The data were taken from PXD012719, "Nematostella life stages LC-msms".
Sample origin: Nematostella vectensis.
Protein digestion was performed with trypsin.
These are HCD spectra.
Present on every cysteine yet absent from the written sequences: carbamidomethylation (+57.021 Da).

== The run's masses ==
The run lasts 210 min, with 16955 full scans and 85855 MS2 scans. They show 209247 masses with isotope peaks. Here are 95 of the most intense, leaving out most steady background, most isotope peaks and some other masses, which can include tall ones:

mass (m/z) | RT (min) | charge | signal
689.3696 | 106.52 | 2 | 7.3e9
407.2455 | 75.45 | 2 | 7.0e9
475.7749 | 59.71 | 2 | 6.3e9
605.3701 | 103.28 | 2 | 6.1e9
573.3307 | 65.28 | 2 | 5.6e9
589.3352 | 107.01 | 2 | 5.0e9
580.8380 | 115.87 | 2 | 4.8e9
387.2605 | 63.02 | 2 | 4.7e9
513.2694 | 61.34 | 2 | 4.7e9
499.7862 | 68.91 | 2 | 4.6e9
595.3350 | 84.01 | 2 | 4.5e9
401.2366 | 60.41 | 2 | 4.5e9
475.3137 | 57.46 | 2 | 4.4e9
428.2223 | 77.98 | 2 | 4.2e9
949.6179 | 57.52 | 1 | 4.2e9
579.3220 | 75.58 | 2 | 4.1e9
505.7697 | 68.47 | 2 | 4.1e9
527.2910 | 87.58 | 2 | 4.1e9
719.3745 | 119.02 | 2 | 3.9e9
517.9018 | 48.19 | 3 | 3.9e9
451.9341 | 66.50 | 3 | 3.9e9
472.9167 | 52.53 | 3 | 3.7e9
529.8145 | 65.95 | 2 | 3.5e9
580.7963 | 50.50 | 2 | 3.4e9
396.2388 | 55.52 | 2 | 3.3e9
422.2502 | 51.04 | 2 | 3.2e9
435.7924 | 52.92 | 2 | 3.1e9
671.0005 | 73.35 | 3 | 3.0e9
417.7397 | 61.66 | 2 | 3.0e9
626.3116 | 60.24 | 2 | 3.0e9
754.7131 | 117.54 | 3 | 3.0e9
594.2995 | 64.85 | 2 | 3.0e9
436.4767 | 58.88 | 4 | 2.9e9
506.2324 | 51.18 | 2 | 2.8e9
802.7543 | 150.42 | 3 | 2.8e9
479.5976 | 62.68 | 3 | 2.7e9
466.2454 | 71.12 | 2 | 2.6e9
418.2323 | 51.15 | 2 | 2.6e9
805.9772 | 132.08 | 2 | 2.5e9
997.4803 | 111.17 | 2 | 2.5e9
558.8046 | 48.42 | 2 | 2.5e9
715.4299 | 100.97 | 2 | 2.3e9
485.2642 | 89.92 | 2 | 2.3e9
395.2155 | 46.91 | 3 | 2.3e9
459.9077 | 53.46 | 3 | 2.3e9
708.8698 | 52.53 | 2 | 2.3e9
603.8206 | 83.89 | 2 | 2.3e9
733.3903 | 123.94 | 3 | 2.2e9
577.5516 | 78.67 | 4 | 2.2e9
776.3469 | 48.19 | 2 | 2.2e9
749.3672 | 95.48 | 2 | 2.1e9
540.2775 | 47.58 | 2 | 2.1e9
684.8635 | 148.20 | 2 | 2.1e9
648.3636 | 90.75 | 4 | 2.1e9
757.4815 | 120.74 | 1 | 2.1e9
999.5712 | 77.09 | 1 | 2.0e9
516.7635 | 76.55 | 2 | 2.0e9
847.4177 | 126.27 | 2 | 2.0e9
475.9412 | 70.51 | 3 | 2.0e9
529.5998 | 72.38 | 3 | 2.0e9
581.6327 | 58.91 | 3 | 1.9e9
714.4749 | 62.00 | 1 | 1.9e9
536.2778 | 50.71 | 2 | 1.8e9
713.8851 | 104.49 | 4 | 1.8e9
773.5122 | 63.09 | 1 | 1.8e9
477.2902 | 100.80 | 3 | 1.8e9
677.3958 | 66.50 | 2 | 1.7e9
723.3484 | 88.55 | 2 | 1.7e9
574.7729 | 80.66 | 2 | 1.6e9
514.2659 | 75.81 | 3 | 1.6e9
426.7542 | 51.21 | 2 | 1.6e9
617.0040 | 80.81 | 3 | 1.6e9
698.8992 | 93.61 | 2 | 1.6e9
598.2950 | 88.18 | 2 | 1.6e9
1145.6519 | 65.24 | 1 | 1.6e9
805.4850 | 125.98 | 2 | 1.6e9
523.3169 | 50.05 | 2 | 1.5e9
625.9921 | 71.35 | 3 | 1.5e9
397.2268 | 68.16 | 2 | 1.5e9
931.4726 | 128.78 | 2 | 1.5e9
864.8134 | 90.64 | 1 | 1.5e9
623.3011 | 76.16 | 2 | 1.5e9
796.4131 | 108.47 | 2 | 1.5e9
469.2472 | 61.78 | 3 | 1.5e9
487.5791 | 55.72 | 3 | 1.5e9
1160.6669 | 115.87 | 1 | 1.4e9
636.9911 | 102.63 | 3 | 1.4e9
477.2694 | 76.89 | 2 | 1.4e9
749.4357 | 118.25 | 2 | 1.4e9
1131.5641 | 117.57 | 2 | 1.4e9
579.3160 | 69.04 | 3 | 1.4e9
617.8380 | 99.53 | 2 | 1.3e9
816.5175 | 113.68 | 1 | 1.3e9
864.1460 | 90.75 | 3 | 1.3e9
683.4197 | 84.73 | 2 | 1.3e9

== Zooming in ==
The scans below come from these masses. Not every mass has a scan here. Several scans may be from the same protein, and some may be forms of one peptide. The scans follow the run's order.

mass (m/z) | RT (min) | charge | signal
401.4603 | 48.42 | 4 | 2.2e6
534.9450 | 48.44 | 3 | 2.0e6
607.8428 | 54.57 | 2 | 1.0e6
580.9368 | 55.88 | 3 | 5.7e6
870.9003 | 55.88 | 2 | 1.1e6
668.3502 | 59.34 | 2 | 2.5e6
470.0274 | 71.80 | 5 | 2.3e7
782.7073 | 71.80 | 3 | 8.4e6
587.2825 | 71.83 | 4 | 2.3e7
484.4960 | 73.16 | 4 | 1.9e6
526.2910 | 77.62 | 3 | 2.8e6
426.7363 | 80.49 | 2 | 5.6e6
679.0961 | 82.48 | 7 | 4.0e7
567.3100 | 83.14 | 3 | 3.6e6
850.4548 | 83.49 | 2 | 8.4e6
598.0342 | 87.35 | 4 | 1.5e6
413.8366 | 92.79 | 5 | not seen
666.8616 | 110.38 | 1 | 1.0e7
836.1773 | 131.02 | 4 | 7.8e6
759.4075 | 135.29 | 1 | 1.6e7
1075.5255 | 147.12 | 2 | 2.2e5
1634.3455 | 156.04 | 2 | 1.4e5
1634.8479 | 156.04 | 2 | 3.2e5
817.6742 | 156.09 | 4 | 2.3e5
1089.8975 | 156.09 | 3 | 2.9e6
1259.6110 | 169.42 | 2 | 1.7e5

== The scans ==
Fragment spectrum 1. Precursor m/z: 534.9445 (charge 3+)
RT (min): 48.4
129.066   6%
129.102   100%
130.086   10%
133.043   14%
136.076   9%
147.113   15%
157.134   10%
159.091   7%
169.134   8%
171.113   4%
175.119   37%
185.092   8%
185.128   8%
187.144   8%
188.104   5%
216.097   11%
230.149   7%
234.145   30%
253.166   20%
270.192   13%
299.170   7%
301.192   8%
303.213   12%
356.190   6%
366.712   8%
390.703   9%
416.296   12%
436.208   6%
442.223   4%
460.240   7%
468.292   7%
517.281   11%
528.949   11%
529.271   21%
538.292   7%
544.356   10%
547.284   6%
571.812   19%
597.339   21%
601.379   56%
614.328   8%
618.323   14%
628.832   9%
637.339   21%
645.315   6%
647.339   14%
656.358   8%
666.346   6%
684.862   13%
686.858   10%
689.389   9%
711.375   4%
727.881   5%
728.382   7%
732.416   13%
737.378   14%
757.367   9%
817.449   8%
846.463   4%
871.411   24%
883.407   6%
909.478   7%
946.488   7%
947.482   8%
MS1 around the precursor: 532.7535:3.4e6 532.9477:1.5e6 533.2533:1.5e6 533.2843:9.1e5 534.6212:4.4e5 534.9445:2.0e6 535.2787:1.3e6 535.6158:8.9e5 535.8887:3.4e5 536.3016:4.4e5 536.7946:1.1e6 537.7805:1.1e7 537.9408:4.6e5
Ion assignments:
y1 +R	175.119
y2 +K	303.213
y3 +L	416.296
y4 +Q	544.356
y5 +G	601.379
y5(2+)	301.192
y6 +M	732.416
y6(2+)	366.712
y7 +N	846.463
b2 +IR	270.192
b4 +PT	468.292
b5 +E	597.339
b5(2+)	299.170
b6 +C	757.367
b7 +N	871.411
b7(2+)	436.208
b2-NH3	253.166
parent-NH3(3+)	529.271
immonium C(cam)	133.043
Matches:
  IRPTECNMGQLKR - 0.99

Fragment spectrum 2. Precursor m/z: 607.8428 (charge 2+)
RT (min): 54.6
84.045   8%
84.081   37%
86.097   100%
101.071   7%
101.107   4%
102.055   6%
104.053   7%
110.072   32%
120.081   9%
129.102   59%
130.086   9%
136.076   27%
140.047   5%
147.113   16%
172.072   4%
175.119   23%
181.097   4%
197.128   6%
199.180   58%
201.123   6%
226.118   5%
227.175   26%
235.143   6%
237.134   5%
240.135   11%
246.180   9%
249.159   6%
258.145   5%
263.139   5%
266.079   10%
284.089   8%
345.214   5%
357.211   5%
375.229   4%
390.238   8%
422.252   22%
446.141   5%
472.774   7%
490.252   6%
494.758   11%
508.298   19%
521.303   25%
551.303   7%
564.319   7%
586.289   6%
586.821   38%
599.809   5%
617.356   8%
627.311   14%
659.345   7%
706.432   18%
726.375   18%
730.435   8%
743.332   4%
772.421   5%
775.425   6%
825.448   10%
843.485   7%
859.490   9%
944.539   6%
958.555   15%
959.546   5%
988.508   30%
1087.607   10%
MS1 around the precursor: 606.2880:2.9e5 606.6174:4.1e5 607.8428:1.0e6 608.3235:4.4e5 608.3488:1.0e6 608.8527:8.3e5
Ion assignments:
y1 +K	147.113
y2 +V	246.180
y3 +E	375.229
y4 +D	490.252
y5 +H	627.311
y6 +V	726.375
y7 +V	825.448
y8 +Y	988.508
y8(2+)	494.758
y9(2+) +I	551.303
b2 +II	227.175
b3 +Y	390.238
y1-H2O	129.102
y1-NH3	130.086
y3-H2O	357.211
a2	199.180
internal YV-CO	235.143
internal VH	237.134
internal YV	263.139
immonium E-H2O	84.045
immonium K-NH3	84.081
immonium L/I	86.097
immonium K	101.107
immonium E	102.055
immonium H	110.072
immonium Y	136.076
Matches:
  IIYVVHDEVK - 0.99

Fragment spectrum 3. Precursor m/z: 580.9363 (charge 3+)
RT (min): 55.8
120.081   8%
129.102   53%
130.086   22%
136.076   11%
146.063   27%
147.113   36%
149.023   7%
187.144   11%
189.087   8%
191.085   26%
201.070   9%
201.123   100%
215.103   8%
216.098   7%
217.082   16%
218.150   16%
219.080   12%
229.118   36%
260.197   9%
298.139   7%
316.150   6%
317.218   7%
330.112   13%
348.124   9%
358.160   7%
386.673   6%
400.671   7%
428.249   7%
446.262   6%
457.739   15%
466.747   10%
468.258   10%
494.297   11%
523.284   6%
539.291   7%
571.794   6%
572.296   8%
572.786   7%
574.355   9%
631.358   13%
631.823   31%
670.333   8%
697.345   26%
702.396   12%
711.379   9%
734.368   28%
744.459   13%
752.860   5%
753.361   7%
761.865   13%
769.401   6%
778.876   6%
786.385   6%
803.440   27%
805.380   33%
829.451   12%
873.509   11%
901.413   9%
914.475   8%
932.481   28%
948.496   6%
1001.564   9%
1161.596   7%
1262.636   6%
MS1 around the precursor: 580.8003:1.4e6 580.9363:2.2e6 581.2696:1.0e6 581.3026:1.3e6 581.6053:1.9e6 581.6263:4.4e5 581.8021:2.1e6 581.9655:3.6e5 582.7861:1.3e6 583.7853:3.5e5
Ion assignments:
y1 +K	147.113
y2 +A	218.150
y3 +V	317.218
y4 +E	446.262
y5 +K	574.355
y7 +AV	744.459
y8 +E	873.509
y9 +Q	1001.564
y10 +C	1161.596
y11 +T	1262.636
y11(2+)	631.823
y12(2+) +M	697.345
y13(2+) +E	761.865
y14(2+) +S	805.380
b2 +MS	219.080
b3 +E	348.124
y1-H2O	129.102
y1-NH3	130.086
y2-NH3	201.123
y4-H2O	428.249
y10-H2O(2+)	572.296
y10-NH3(2+)	572.786
y13-H2O(2+)	752.860
y13-NH3(2+)	753.361
b2-H2O	201.070
b3-H2O	330.112
a2	191.085
internal SE-CO	189.087
internal SE	217.082
internal EV	229.118
Matches:
  MSEMTCQEAVKEVAK - 0.99

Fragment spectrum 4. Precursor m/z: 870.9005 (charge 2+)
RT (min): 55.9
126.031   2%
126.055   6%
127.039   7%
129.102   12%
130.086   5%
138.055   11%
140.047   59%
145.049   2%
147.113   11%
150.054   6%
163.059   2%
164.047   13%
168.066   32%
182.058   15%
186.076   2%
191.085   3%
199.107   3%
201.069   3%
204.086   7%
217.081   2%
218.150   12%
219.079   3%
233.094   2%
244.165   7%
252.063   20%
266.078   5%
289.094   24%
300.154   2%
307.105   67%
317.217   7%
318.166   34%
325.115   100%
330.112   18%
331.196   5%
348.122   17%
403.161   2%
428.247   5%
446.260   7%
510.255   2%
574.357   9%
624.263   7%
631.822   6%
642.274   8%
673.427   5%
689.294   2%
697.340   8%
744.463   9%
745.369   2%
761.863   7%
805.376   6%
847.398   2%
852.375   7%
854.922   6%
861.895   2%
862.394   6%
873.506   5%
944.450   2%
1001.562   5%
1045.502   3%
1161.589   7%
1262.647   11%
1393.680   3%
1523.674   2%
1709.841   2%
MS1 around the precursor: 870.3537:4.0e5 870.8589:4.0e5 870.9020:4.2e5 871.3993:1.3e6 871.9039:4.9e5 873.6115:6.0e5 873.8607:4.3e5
Same neutral mass as scan 3, at another charge and at about the same time. Shared peaks include scan 3's y8, y9, y10, y11, y11(2+), y12(2+), y13(2+) and y14(2+).
Ion assignments:
y1 +K	147.113
y2 +A	218.150
y3 +V	317.217
y4 +E	446.260
y5 +K	574.357
y6 +V	673.427
y7 +A	744.463
y8 +E	873.506
y9 +Q	1001.562
y10 +C	1161.589
y11 +T	1262.647
y11(2+)	631.822
y12 +M	1393.680
y12(2+)	697.340
y13(2+) +E	761.863
y14(2+) +S	805.376
b2 +MS	219.079
b3 +E	348.122
b13	1523.674
y1-H2O	129.102
y1-NH3	130.086
y4-H2O	428.247
b2-H2O	201.069
b3-H2O	330.112
a2	191.085
parent-H2O(2+)	861.895
parent-NH3(2+)	862.394
internal EAV	300.154
Matches:
  MSEMTCQEAVKEVAK - 0.99

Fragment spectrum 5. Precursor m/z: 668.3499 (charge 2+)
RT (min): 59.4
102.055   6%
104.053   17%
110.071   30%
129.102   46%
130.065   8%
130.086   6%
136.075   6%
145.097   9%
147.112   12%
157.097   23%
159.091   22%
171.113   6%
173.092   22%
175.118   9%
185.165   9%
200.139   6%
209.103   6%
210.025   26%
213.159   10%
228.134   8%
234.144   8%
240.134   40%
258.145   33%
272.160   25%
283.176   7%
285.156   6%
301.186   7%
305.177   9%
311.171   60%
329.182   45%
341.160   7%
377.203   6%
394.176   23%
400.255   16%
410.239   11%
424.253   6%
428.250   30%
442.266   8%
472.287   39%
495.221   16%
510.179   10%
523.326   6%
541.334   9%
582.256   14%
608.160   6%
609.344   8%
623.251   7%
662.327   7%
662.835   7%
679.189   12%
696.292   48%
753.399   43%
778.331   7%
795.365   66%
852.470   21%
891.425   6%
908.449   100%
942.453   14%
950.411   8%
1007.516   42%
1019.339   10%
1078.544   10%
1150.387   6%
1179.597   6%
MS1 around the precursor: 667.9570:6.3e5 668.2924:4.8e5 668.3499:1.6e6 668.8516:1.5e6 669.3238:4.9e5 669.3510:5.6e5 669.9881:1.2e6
Ion assignments:
y1 +K	147.112
y2 +S	234.144
y3 +C	394.176
y4 +T	495.221
y5 +S	582.256
y6 +N	696.292
y7 +V	795.365
y8 +I	908.449
y9 +V	1007.516
y10 +A	1078.544
y11 +T	1179.597
b2 +GV	157.097
b3 +T	258.145
b4 +A	329.182
b5 +V	428.250
b6 +I	541.334
y1-NH3	130.086
y7-NH3	778.331
y8-NH3	891.425
b3-H2O	240.134
b4-H2O	311.171
b5-H2O	410.239
b6-H2O	523.326
a2	129.102
a4	301.186
a5	400.255
internal TA-CO	145.097
internal AV	171.113
internal TA	173.092
internal VI-CO	185.165
internal VI	213.159
internal VTA	272.160
Matches:
  GVTAVIVNSTCSK - 0.99

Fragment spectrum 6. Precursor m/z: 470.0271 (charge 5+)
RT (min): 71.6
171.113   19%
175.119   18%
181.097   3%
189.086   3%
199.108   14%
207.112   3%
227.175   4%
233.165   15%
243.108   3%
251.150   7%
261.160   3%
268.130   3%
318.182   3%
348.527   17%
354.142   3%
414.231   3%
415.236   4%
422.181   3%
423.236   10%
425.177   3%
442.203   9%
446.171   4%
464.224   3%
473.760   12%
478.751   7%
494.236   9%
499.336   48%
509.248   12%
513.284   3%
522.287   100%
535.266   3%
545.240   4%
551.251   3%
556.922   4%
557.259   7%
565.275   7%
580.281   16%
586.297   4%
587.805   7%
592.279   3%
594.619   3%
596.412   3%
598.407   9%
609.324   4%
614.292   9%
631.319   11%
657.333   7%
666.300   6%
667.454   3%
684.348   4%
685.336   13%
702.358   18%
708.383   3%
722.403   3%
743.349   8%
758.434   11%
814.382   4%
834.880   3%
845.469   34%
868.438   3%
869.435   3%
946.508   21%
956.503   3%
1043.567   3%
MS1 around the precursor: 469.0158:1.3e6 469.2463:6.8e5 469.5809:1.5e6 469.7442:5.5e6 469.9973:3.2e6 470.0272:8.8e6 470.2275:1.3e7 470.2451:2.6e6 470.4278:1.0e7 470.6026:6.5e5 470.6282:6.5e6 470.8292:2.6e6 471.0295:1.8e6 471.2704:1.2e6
Ion assignments:
y1 +R	175.119
y3 +SC	422.181
y4 +L	535.266
y5 +M	666.300
y13(2+)	834.880
y13(3+)	556.922
y14(3+) +I	594.619
b2 +HL	251.150
b4 +QD	494.236
b5 +A	565.275
y13(3+) 13C	557.259
Matches:
  HLQDAIDNEKHLEHMLSCR - 0.90

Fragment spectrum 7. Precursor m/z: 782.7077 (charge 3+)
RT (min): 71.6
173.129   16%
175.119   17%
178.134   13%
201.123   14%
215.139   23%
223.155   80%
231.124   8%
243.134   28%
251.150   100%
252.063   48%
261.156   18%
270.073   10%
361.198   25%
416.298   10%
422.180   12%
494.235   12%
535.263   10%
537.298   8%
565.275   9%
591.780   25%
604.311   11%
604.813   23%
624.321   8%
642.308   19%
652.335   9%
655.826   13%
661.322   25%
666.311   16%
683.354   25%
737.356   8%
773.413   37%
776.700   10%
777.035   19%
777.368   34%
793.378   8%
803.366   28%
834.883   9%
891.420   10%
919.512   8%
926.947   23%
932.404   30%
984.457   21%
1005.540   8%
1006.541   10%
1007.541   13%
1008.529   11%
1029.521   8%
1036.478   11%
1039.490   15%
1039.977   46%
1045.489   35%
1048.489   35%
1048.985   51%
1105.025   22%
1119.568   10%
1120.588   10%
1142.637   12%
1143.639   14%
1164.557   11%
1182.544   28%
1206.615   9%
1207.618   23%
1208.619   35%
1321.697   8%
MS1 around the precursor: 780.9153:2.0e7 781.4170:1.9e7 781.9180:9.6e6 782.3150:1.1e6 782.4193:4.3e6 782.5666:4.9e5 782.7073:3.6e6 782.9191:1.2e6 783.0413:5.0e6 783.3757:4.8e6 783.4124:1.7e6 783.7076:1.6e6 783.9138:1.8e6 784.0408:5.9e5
Same neutral mass as scan 6, in a different charge state and at about the same time. The peaks in common include that scan's b2, b4, b5, y1, y3, y4, y5 and y13(2+).
Ion assignments:
y1 +R	175.119
y3 +SC	422.180
y4 +L	535.263
y5 +M	666.311
y6 +H	803.366
y7 +E	932.404
y8 +L	1045.489
y9 +H	1182.544
y9(2+)	591.780
y10(2+) +K	655.826
y12(2+) +NE	777.368
y13(2+) +D	834.883
y14(2+) +I	891.420
y15(2+) +A	926.947
y16(2+) +D	984.457
y17(2+) +Q	1048.489
y18(2+) +L	1105.025
b2 +HL	251.150
b4 +QD	494.235
b5 +A	565.275
b7 +ID	793.378
b9 +NE	1036.478
b10 +K	1164.557
y17-H2O(2+)	1039.490
y17-NH3(2+)	1039.977
b3-H2O	361.198
b6-NH3	661.322
b11-H2O(2+)	642.308
a2	223.155
parent-H2O(3+)	776.700
parent-NH3(3+)	777.035
internal LS-CO	173.129
internal LS	201.123
internal LE-CO	215.139
internal LE	243.134
y17(2+) 13C	1048.985
Matches:
  HLQDAIDNEKHLEHMLSCR - 0.99

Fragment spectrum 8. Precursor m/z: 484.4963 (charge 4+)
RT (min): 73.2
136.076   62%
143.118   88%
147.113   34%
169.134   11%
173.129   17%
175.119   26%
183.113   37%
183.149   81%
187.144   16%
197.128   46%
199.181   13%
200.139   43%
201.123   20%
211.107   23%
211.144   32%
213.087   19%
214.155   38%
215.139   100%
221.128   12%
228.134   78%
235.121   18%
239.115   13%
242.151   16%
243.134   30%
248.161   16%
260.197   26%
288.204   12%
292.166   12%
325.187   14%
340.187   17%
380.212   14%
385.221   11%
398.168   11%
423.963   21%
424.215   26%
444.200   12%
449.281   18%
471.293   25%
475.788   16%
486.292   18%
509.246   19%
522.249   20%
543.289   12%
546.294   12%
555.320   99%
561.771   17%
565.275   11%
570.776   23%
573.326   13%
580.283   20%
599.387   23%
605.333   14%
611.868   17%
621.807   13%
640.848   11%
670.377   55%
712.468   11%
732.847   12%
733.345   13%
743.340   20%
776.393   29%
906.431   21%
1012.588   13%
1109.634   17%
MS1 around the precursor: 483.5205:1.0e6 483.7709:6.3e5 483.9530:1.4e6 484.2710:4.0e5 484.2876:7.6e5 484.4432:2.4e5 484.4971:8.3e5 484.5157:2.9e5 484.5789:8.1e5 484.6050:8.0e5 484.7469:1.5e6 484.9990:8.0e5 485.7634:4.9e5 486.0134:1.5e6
Ion assignments:
y1 +K	147.113
y2 +T	248.161
y3 +H	385.221
y5 +SA	543.289
y8 +TFD	906.431
y9(2+) +H	522.249
y10(2+) +P	570.776
y15(4+)	423.963
b2 +EL	243.134
b3 +P	340.187
y10-H2O(2+)	561.771
y13-H2O(2+)	732.847
y13-NH3(2+)	733.345
a2	215.139
y15(4+) 13C	424.215
Matches:
  ELPLEVNPHTFDSAHTK - 0.99

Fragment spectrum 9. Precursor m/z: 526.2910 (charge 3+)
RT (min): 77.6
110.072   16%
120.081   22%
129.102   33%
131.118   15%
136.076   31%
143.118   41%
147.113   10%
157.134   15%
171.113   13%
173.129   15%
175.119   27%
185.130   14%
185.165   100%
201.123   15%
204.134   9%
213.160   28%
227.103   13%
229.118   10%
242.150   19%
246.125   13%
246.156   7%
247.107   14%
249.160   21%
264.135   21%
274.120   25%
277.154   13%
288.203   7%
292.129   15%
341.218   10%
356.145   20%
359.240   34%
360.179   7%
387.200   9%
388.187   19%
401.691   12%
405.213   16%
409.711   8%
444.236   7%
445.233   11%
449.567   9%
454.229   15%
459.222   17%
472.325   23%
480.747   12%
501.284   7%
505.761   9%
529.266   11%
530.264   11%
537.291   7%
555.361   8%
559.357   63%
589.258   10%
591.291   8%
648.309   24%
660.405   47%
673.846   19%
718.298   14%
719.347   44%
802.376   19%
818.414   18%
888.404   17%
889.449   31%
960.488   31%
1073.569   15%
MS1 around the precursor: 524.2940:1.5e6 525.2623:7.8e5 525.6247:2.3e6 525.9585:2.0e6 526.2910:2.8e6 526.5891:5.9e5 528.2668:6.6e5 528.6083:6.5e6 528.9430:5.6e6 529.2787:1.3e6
Ion assignments:
y1 +R	175.119
y2 +L	288.203
y3 +A	359.240
y4 +I	472.325
y5 +S	559.357
y6 +T	660.405
b2 +LC	274.120
b4 +KV	501.284
b7 +EGD	802.376
b7(2+)	401.691
a2	246.125
Matches:
  LCKVEGDITSIALR at M+2 - 0.99

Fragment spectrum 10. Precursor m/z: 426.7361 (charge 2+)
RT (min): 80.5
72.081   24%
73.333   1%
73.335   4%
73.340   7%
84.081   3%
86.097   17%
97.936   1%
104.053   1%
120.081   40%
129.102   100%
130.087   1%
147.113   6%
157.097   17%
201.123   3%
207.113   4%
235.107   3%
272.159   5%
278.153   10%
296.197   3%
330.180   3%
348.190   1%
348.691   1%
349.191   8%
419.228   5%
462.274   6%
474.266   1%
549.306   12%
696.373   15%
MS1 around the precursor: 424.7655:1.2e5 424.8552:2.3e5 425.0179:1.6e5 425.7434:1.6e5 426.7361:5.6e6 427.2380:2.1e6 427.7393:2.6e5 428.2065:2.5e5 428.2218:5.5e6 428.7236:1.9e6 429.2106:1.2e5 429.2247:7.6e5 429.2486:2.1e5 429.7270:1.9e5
Ion assignments:
y1 +K	147.113
y2 +M	278.153
y3 +A	349.191
y4 +L	462.274
y5 +S	549.306
y6 +F	696.373
y6(2+)	348.691
b2 +GV	157.097
y1-NH3	130.087
a2	129.102
internal SL	201.123
internal FS-CO	207.113
internal FS	235.107
internal SLA	272.159
internal FSL-H2O	330.180
internal FSL	348.190
internal FSLA	419.228
immonium V	72.081
immonium K-NH3	84.081
immonium L/I	86.097
immonium M	104.053
immonium F	120.081
Matches:
  GVFSLAMK - 0.99

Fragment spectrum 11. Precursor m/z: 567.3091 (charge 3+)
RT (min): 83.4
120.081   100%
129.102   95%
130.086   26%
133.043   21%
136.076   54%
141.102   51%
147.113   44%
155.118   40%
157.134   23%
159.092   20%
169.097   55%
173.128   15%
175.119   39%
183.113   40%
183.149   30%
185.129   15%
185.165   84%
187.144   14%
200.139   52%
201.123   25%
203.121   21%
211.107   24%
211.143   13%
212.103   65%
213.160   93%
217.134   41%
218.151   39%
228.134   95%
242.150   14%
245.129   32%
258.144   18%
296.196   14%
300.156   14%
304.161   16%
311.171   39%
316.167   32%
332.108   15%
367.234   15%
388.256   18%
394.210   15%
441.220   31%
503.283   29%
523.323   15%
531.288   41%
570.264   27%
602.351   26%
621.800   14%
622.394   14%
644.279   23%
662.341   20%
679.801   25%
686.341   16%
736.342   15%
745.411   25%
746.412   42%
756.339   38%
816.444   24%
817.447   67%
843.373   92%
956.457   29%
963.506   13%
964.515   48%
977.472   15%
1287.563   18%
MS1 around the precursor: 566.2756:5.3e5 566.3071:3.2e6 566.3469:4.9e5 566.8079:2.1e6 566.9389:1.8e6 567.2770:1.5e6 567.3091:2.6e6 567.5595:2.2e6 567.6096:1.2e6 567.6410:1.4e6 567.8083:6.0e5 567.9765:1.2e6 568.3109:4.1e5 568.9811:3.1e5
Ion assignments:
y1 +K	147.113
y3 +IQ	388.256
y4 +D	503.283
y5 +V	602.351
y7 +NT	817.447
y8 +C	977.472
b2 +IV	213.160
b5 +VPN	523.323
b6 +V	622.394
y1-H2O	129.102
y1-NH3	130.086
y2-NH3	258.144
a2	185.165
internal VVP	296.196
internal VPN	311.171
immonium C(cam)	133.043
Matches:
  IVVPNVTCNTVDIQK - 0.99
Likely co-fragmented peptide: INLADDTLSWEHER [z=3] - y1 175.119, b2 228.134, y2 304.161, y3 441.220, y4 570.264, y5 756.339, y6 843.373, y7 956.457, y10 1287.563

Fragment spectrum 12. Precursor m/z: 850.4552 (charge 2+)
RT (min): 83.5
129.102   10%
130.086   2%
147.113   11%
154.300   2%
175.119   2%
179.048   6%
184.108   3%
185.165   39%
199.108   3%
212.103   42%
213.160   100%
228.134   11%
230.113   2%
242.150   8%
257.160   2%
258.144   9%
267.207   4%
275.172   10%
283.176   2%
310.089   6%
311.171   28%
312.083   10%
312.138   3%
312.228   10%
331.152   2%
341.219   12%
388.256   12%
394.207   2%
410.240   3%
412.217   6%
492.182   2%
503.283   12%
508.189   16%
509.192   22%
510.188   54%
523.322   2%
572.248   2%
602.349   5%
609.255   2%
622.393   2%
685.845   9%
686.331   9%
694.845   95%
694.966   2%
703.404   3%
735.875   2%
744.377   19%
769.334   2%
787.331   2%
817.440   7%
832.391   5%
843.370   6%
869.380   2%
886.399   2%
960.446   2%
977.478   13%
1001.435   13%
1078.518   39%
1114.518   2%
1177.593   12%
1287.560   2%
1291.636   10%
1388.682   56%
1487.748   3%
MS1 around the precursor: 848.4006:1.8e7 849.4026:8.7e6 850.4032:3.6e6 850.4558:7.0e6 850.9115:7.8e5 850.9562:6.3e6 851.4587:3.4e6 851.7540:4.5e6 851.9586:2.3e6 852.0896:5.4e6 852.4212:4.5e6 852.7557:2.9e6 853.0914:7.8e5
The same neutral mass as scan 11, in a different charge state and at about the same time. The peaks in common include scan 11's b5, b6, y1, y3, y4, y5, y7 and y8.
Ion assignments:
y1 +K	147.113
y2 +Q	275.172
y3 +I	388.256
y4 +D	503.283
y5 +V	602.349
y6 +T	703.404
y7 +N	817.440
y8 +C	977.478
y9 +T	1078.518
y10 +V	1177.593
y11 +N	1291.636
y12 +P	1388.682
y12(2+)	694.845
y13 +V	1487.748
y13(2+)	744.377
b2 +IV	213.160
b3 +V	312.228
b5 +PN	523.322
b6 +V	622.393
y1-H2O	129.102
y1-NH3	130.086
y2-H2O	257.160
y2-NH3	258.144
y8-NH3	960.446
y12-H2O(2+)	685.845
y12-NH3(2+)	686.331
y13-NH3(2+)	735.875
a2	185.165
internal PN-CO	184.108
internal PN	212.103
internal IQ	242.150
internal VPN	311.171
internal VVPN	410.240
internal PNVT	412.217
internal PNVTC	572.248
Matches:
  IVVPNVTCNTVDIQK - 0.99

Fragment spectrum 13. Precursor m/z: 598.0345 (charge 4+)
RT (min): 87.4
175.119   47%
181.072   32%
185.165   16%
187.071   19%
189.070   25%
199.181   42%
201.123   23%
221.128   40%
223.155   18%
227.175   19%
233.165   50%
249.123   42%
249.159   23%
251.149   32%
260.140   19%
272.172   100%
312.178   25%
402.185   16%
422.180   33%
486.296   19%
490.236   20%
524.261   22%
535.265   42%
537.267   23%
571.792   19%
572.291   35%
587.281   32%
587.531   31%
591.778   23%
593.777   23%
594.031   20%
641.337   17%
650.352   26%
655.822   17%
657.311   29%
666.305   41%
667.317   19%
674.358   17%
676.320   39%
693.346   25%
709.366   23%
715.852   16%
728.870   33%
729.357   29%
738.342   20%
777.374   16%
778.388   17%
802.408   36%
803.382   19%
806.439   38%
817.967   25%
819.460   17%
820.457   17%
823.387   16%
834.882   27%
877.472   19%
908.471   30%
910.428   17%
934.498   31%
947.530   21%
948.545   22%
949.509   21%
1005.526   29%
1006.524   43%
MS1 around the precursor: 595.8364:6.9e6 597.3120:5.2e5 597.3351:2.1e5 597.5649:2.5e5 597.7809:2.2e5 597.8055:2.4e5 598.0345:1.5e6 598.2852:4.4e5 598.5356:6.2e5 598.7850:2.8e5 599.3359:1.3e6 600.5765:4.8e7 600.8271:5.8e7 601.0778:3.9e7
Compared with scan 7, the neutral mass is about 43.01 Da heavier. The peaks in common include that scan's y1, y3, y4, y5, y9(2+), y10(2+), y12(2+) and y13(2+).
Ion assignments:
y1 +R	175.119
y3 +SC	422.180
y4 +L	535.265
y5 +M	666.305
y6(2+) +H	402.185
y9(2+) +HLE	591.778
y10(2+) +K	655.822
y12(2+) +NE	777.374
y13(2+) +D	834.882
b1 +[Carbamyl]-H	181.072
b12(2+)	729.357
parent-NH3(4+)	593.777
parent-NH3(4+) 13C	594.031
Matches:
  [Carbamyl]-HLQDAIDNEKHLEHMLSCR - 0.80
  other - 0.20

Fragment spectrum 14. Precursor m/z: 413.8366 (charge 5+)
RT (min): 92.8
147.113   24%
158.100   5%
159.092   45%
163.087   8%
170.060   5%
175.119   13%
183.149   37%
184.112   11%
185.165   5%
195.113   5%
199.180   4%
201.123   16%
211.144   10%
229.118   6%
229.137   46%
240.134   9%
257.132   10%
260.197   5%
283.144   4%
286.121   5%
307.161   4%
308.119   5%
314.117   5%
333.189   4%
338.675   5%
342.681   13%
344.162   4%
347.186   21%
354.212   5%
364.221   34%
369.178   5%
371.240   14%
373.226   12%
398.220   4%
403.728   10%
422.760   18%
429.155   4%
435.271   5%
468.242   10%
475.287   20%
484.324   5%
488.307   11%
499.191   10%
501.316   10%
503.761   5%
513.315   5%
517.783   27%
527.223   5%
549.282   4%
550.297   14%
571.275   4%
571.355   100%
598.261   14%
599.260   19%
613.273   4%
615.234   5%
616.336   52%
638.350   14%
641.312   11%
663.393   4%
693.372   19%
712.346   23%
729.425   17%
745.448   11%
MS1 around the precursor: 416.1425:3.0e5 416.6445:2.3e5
Ion assignments:
y1 +K	147.113
y2 +I	260.197
y4 +EV	488.307
y6 +EK	745.448
y6(2+)	373.226
y7(2+) +V	422.760
b6	693.372
b6(2+)	347.186
b7(2+) +I	403.728
b9(2+) +ID	517.783
y6-H2O(2+)	364.221
b2-NH3	211.144
b4-NH3	468.242
b6-NH3(2+)	338.675
internal AHII	435.271
immonium W	159.092
Matches:
  KVEQAHIIDWVEKEVIK at M+1 - 0.99

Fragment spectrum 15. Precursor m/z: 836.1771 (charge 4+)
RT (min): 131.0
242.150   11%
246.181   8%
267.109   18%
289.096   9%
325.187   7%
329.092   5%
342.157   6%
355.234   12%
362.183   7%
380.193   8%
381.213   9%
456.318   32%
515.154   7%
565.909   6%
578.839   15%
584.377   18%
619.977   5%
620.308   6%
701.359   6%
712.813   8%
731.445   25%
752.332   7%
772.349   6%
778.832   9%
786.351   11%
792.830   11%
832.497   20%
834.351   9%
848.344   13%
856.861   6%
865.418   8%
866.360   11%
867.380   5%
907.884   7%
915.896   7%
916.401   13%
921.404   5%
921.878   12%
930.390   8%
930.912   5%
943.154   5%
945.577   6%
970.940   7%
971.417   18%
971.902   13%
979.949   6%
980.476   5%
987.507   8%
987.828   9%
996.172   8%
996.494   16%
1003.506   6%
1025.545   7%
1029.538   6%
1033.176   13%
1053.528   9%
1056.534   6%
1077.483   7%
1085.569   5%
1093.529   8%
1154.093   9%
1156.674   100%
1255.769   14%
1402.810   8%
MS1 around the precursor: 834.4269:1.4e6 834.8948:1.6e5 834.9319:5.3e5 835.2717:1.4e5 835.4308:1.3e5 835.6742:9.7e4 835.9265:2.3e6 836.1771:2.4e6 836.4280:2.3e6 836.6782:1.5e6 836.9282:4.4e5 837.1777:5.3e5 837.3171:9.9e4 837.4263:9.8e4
Ion assignments:
y2 +VK	246.181
y4 +PL	456.318
y6 +GA	584.377
y7 +F	731.445
y8 +T	832.497
y9 +L	945.577
y11 +PN	1156.674
y11(2+)	578.839
y13 +FV	1402.810
y20(2+)	1085.569
y21(2+) +H	1154.093
b3 +LLQ	355.234
b8	921.404
internal CGA	289.096
internal PNL	325.187
internal GHF	342.157
Matches:
  LLQCGADYLHLDVMDGHFVPNLTFGAPLVK at M+1 - 0.90

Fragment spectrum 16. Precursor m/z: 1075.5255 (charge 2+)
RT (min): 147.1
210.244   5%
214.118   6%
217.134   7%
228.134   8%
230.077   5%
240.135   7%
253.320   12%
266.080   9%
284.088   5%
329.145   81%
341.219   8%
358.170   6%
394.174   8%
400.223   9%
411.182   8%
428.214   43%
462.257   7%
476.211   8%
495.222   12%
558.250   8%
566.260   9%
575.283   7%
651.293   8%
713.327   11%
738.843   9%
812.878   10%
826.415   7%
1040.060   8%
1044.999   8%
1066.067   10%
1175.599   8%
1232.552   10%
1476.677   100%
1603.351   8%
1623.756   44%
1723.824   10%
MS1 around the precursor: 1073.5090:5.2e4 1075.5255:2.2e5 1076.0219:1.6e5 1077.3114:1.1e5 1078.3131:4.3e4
Ion assignments:
y3 +CSK	394.174
y4 +T	495.222
y5 +A	566.260
y6 +F	713.327
y7 +I	826.415
y11	1232.552
y13 +PF	1476.677
y13(2+)	738.843
y14 +F	1623.756
b2 +VN	214.118
b3 +D	329.145
b4 +V	428.214
b4-NH3	411.182
internal ND	230.077
Matches:
  VNDVVFPFGFSDIFATCSK - 0.90

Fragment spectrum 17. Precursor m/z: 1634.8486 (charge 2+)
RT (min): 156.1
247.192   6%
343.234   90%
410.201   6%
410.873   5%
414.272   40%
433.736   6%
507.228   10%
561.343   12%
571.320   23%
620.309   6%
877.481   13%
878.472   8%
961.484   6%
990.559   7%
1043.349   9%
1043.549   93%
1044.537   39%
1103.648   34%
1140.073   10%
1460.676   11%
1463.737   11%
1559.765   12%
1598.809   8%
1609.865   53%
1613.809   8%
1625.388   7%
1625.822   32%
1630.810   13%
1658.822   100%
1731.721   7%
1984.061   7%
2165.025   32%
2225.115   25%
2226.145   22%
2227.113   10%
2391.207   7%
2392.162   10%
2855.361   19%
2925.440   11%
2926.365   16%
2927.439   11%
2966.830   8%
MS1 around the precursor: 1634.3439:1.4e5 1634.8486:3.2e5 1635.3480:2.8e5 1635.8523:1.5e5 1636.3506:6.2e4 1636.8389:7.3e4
Ion assignments:
y3 +PVK	343.234
y4 +A	414.272
y5 +F	561.343
y9	877.481
y10 +L	990.559
y11 +L	1103.648
y15	1609.865
y21	2225.115
b5	571.320
b9	1043.549
b13	1460.676
b14 +V	1559.765
b15 +V	1658.822
b19	2165.025
b21 +LL	2391.207
b27	2925.440
parent-NH3(2+)	1625.822
internal PFFD	507.228
internal PFFDL	620.309
Matches:
  RIETAPFLDACGEVVPFFDLLGSTAFAPVK at M+1 - 0.90

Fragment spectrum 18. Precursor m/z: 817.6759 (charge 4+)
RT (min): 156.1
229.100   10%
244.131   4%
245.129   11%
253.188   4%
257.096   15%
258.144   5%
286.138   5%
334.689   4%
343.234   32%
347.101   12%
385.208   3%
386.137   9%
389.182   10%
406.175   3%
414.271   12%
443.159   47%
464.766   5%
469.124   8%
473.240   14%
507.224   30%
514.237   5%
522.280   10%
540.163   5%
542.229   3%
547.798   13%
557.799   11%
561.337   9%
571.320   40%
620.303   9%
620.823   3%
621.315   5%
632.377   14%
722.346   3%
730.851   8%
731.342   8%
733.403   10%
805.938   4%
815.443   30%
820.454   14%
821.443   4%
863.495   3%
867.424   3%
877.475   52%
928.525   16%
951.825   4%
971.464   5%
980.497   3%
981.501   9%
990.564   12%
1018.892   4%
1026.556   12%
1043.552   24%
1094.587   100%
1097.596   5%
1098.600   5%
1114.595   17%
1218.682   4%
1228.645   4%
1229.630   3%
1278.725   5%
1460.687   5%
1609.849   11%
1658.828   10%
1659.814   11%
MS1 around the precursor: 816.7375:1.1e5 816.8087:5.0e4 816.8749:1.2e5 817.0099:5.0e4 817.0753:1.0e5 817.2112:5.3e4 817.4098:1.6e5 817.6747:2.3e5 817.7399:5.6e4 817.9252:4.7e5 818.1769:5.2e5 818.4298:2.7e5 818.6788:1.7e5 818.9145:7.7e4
Ion assignments:
y3 +PVK	343.234
y4 +A	414.271
y5 +F	561.337
y6 +A	632.377
y8 +ST	820.454
y9 +G	877.475
y10 +L	990.564
y12 +DL	1218.682
y15 +PFF	1609.849
b5	571.320
b6(2+) +P	334.689
b7 +F	815.443
b8 +L	928.525
b8(2+)	464.766
b9 +D	1043.552
b9(2+)	522.280
b10 +A	1114.595
b10(2+)	557.799
b13 +CGE	1460.687
b13(2+)	730.851
b15 +VV	1658.828
internal PF	245.129
internal LGS	258.144
internal GEV	286.138
internal DAC	347.101
internal GEVV	385.208
internal PFLD	473.240
internal PFFD	507.224
Matches:
  RIETAPFLDACGEVVPFFDLLGSTAFAPVK - 0.99

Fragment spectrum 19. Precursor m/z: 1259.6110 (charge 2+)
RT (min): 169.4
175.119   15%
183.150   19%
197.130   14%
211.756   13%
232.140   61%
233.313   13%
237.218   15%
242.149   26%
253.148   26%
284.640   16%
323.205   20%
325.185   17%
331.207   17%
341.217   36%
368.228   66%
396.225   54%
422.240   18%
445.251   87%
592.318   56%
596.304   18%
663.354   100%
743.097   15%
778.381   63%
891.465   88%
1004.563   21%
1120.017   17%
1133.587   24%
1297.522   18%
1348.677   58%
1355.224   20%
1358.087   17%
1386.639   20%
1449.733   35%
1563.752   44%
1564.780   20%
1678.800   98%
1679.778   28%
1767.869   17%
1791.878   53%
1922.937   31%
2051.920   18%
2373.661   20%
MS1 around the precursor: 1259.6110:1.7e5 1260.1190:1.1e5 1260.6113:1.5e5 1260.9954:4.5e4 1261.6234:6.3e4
Ion assignments:
y1 +R	175.119
y2 +G	232.140
y3 +V	331.207
y4 +N	445.251
y5 +F	592.318
y6 +A	663.354
y7 +D	778.381
y8 +L	891.465
y9 +I	1004.563
y10 +E	1133.587
y12 +SQ	1348.677
y13 +T	1449.733
y14 +N	1563.752
y15 +D	1678.800
y16 +L	1791.878
y17 +M	1922.937
b5	396.225
b7 +AE	596.304
a5	368.228
internal GGPI	325.185
Matches:
  AGGPIAEMLDNTSQEILDAFNVGR - 0.99

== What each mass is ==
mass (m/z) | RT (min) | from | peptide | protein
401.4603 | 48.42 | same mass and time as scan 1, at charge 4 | IRPTECNMGQLKR | Cilia- and flagella-associated protein 52 (A7RKM0)
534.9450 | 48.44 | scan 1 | IRPTECNMGQLKR | Cilia- and flagella-associated protein 52 (A7RKM0)
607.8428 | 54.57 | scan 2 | IIYVVHDEVK | Proteasome subunit alpha type (A7SIA2)
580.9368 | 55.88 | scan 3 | MSEMTCQEAVKEVAK | Proteasome subunit alpha type (A7SIA2)
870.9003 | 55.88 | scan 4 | MSEMTCQEAVKEVAK | Proteasome subunit alpha type (A7SIA2)
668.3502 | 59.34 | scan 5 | GVTAVIVNSTCSK | Cilia- and flagella-associated protein 52 (A7RKM0)
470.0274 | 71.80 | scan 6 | HLQDAIDNEKHLEHMLSCR | ATP synthase subunit b (A7RXX3)
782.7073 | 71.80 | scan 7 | HLQDAIDNEKHLEHMLSCR | ATP synthase subunit b (A7RXX3)
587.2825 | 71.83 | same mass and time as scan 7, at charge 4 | HLQDAIDNEKHLEHMLSCR | ATP synthase subunit b (A7RXX3)
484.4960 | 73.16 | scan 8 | ELPLEVNPHTFDSAHTK | Activating signal cointegrator 1 complex subunit 3 (A7RPC5)
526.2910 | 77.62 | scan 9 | LCKVEGDITSIALR at M+2 | Cilia- and flagella-associated protein 52 (A7RKM0)
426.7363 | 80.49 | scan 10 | GVFSLAMK | Glycolipid transfer protein domain-containing protein (A7S549)
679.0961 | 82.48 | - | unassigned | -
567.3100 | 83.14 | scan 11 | IVVPNVTCNTVDIQK | Cilia- and flagella-associated protein 52 (A7RKM0)
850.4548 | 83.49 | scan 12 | IVVPNVTCNTVDIQK | Cilia- and flagella-associated protein 52 (A7RKM0)
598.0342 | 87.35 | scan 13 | [Carbamyl]-HLQDAIDNEKHLEHMLSCR (uncertain) | ATP synthase subunit b (A7RXX3), if the peptide is right
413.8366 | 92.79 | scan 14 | KVEQAHIIDWVEKEVIK at M+1 | ATP synthase subunit b (A7RXX3)
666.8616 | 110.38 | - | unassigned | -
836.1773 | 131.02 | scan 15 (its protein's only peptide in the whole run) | LLQCGADYLHLDVMDGHFVPNLTFGAPLVK at M+1 | Ribulose-phosphate 3-epimerase (A7RGK6) (rests on one peptide)
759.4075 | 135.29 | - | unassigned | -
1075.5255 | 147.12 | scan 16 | VNDVVFPFGFSDIFATCSK | Cilia- and flagella-associated protein 52 (A7RKM0)
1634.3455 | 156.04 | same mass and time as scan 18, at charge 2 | RIETAPFLDACGEVVPFFDLLGSTAFAPVK | Glycolipid transfer protein domain-containing protein (A7S549)
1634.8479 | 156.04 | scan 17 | RIETAPFLDACGEVVPFFDLLGSTAFAPVK at M+1 | Glycolipid transfer protein domain-containing protein (A7S549)
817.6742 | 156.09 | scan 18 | RIETAPFLDACGEVVPFFDLLGSTAFAPVK | Glycolipid transfer protein domain-containing protein (A7S549)
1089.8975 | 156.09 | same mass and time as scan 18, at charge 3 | RIETAPFLDACGEVVPFFDLLGSTAFAPVK | Glycolipid transfer protein domain-containing protein (A7S549)
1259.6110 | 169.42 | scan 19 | AGGPIAEMLDNTSQEILDAFNVGR | ATP synthase subunit b (A7RXX3)

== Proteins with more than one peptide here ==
- Scans 1, 5, 9, 11, 12 and 16: 5 peptides of Cilia- and flagella-associated protein 52 (NEMVEDRAFT_v1g84810, A7RKM0). These scans cover residues 192-204, 289-302, 338-356, 373-387 and 422-434 of its 631 residues.
- Scans 2, 3 and 4: 2 peptides of Proteasome subunit alpha type (NEMVEDRAFT_v1g235516, A7SIA2). These scans cover residues 181-205 of its 254 residues.
- Scans 6, 7, 14 and 19: 3 peptides of ATP synthase subunit b (NEMVEDRAFT_v1g203782, A7RXX3). These scans cover residues 108-131, 137-155 and 201-217 of its 240 residues. Scan 13 may belong here too.
- Scans 10, 17 and 18: 2 peptides of Glycolipid transfer protein domain-containing protein (NEMVEDRAFT_v1g166581, A7S549). These scans cover residues 19-48 and 141-148 of its 203 residues.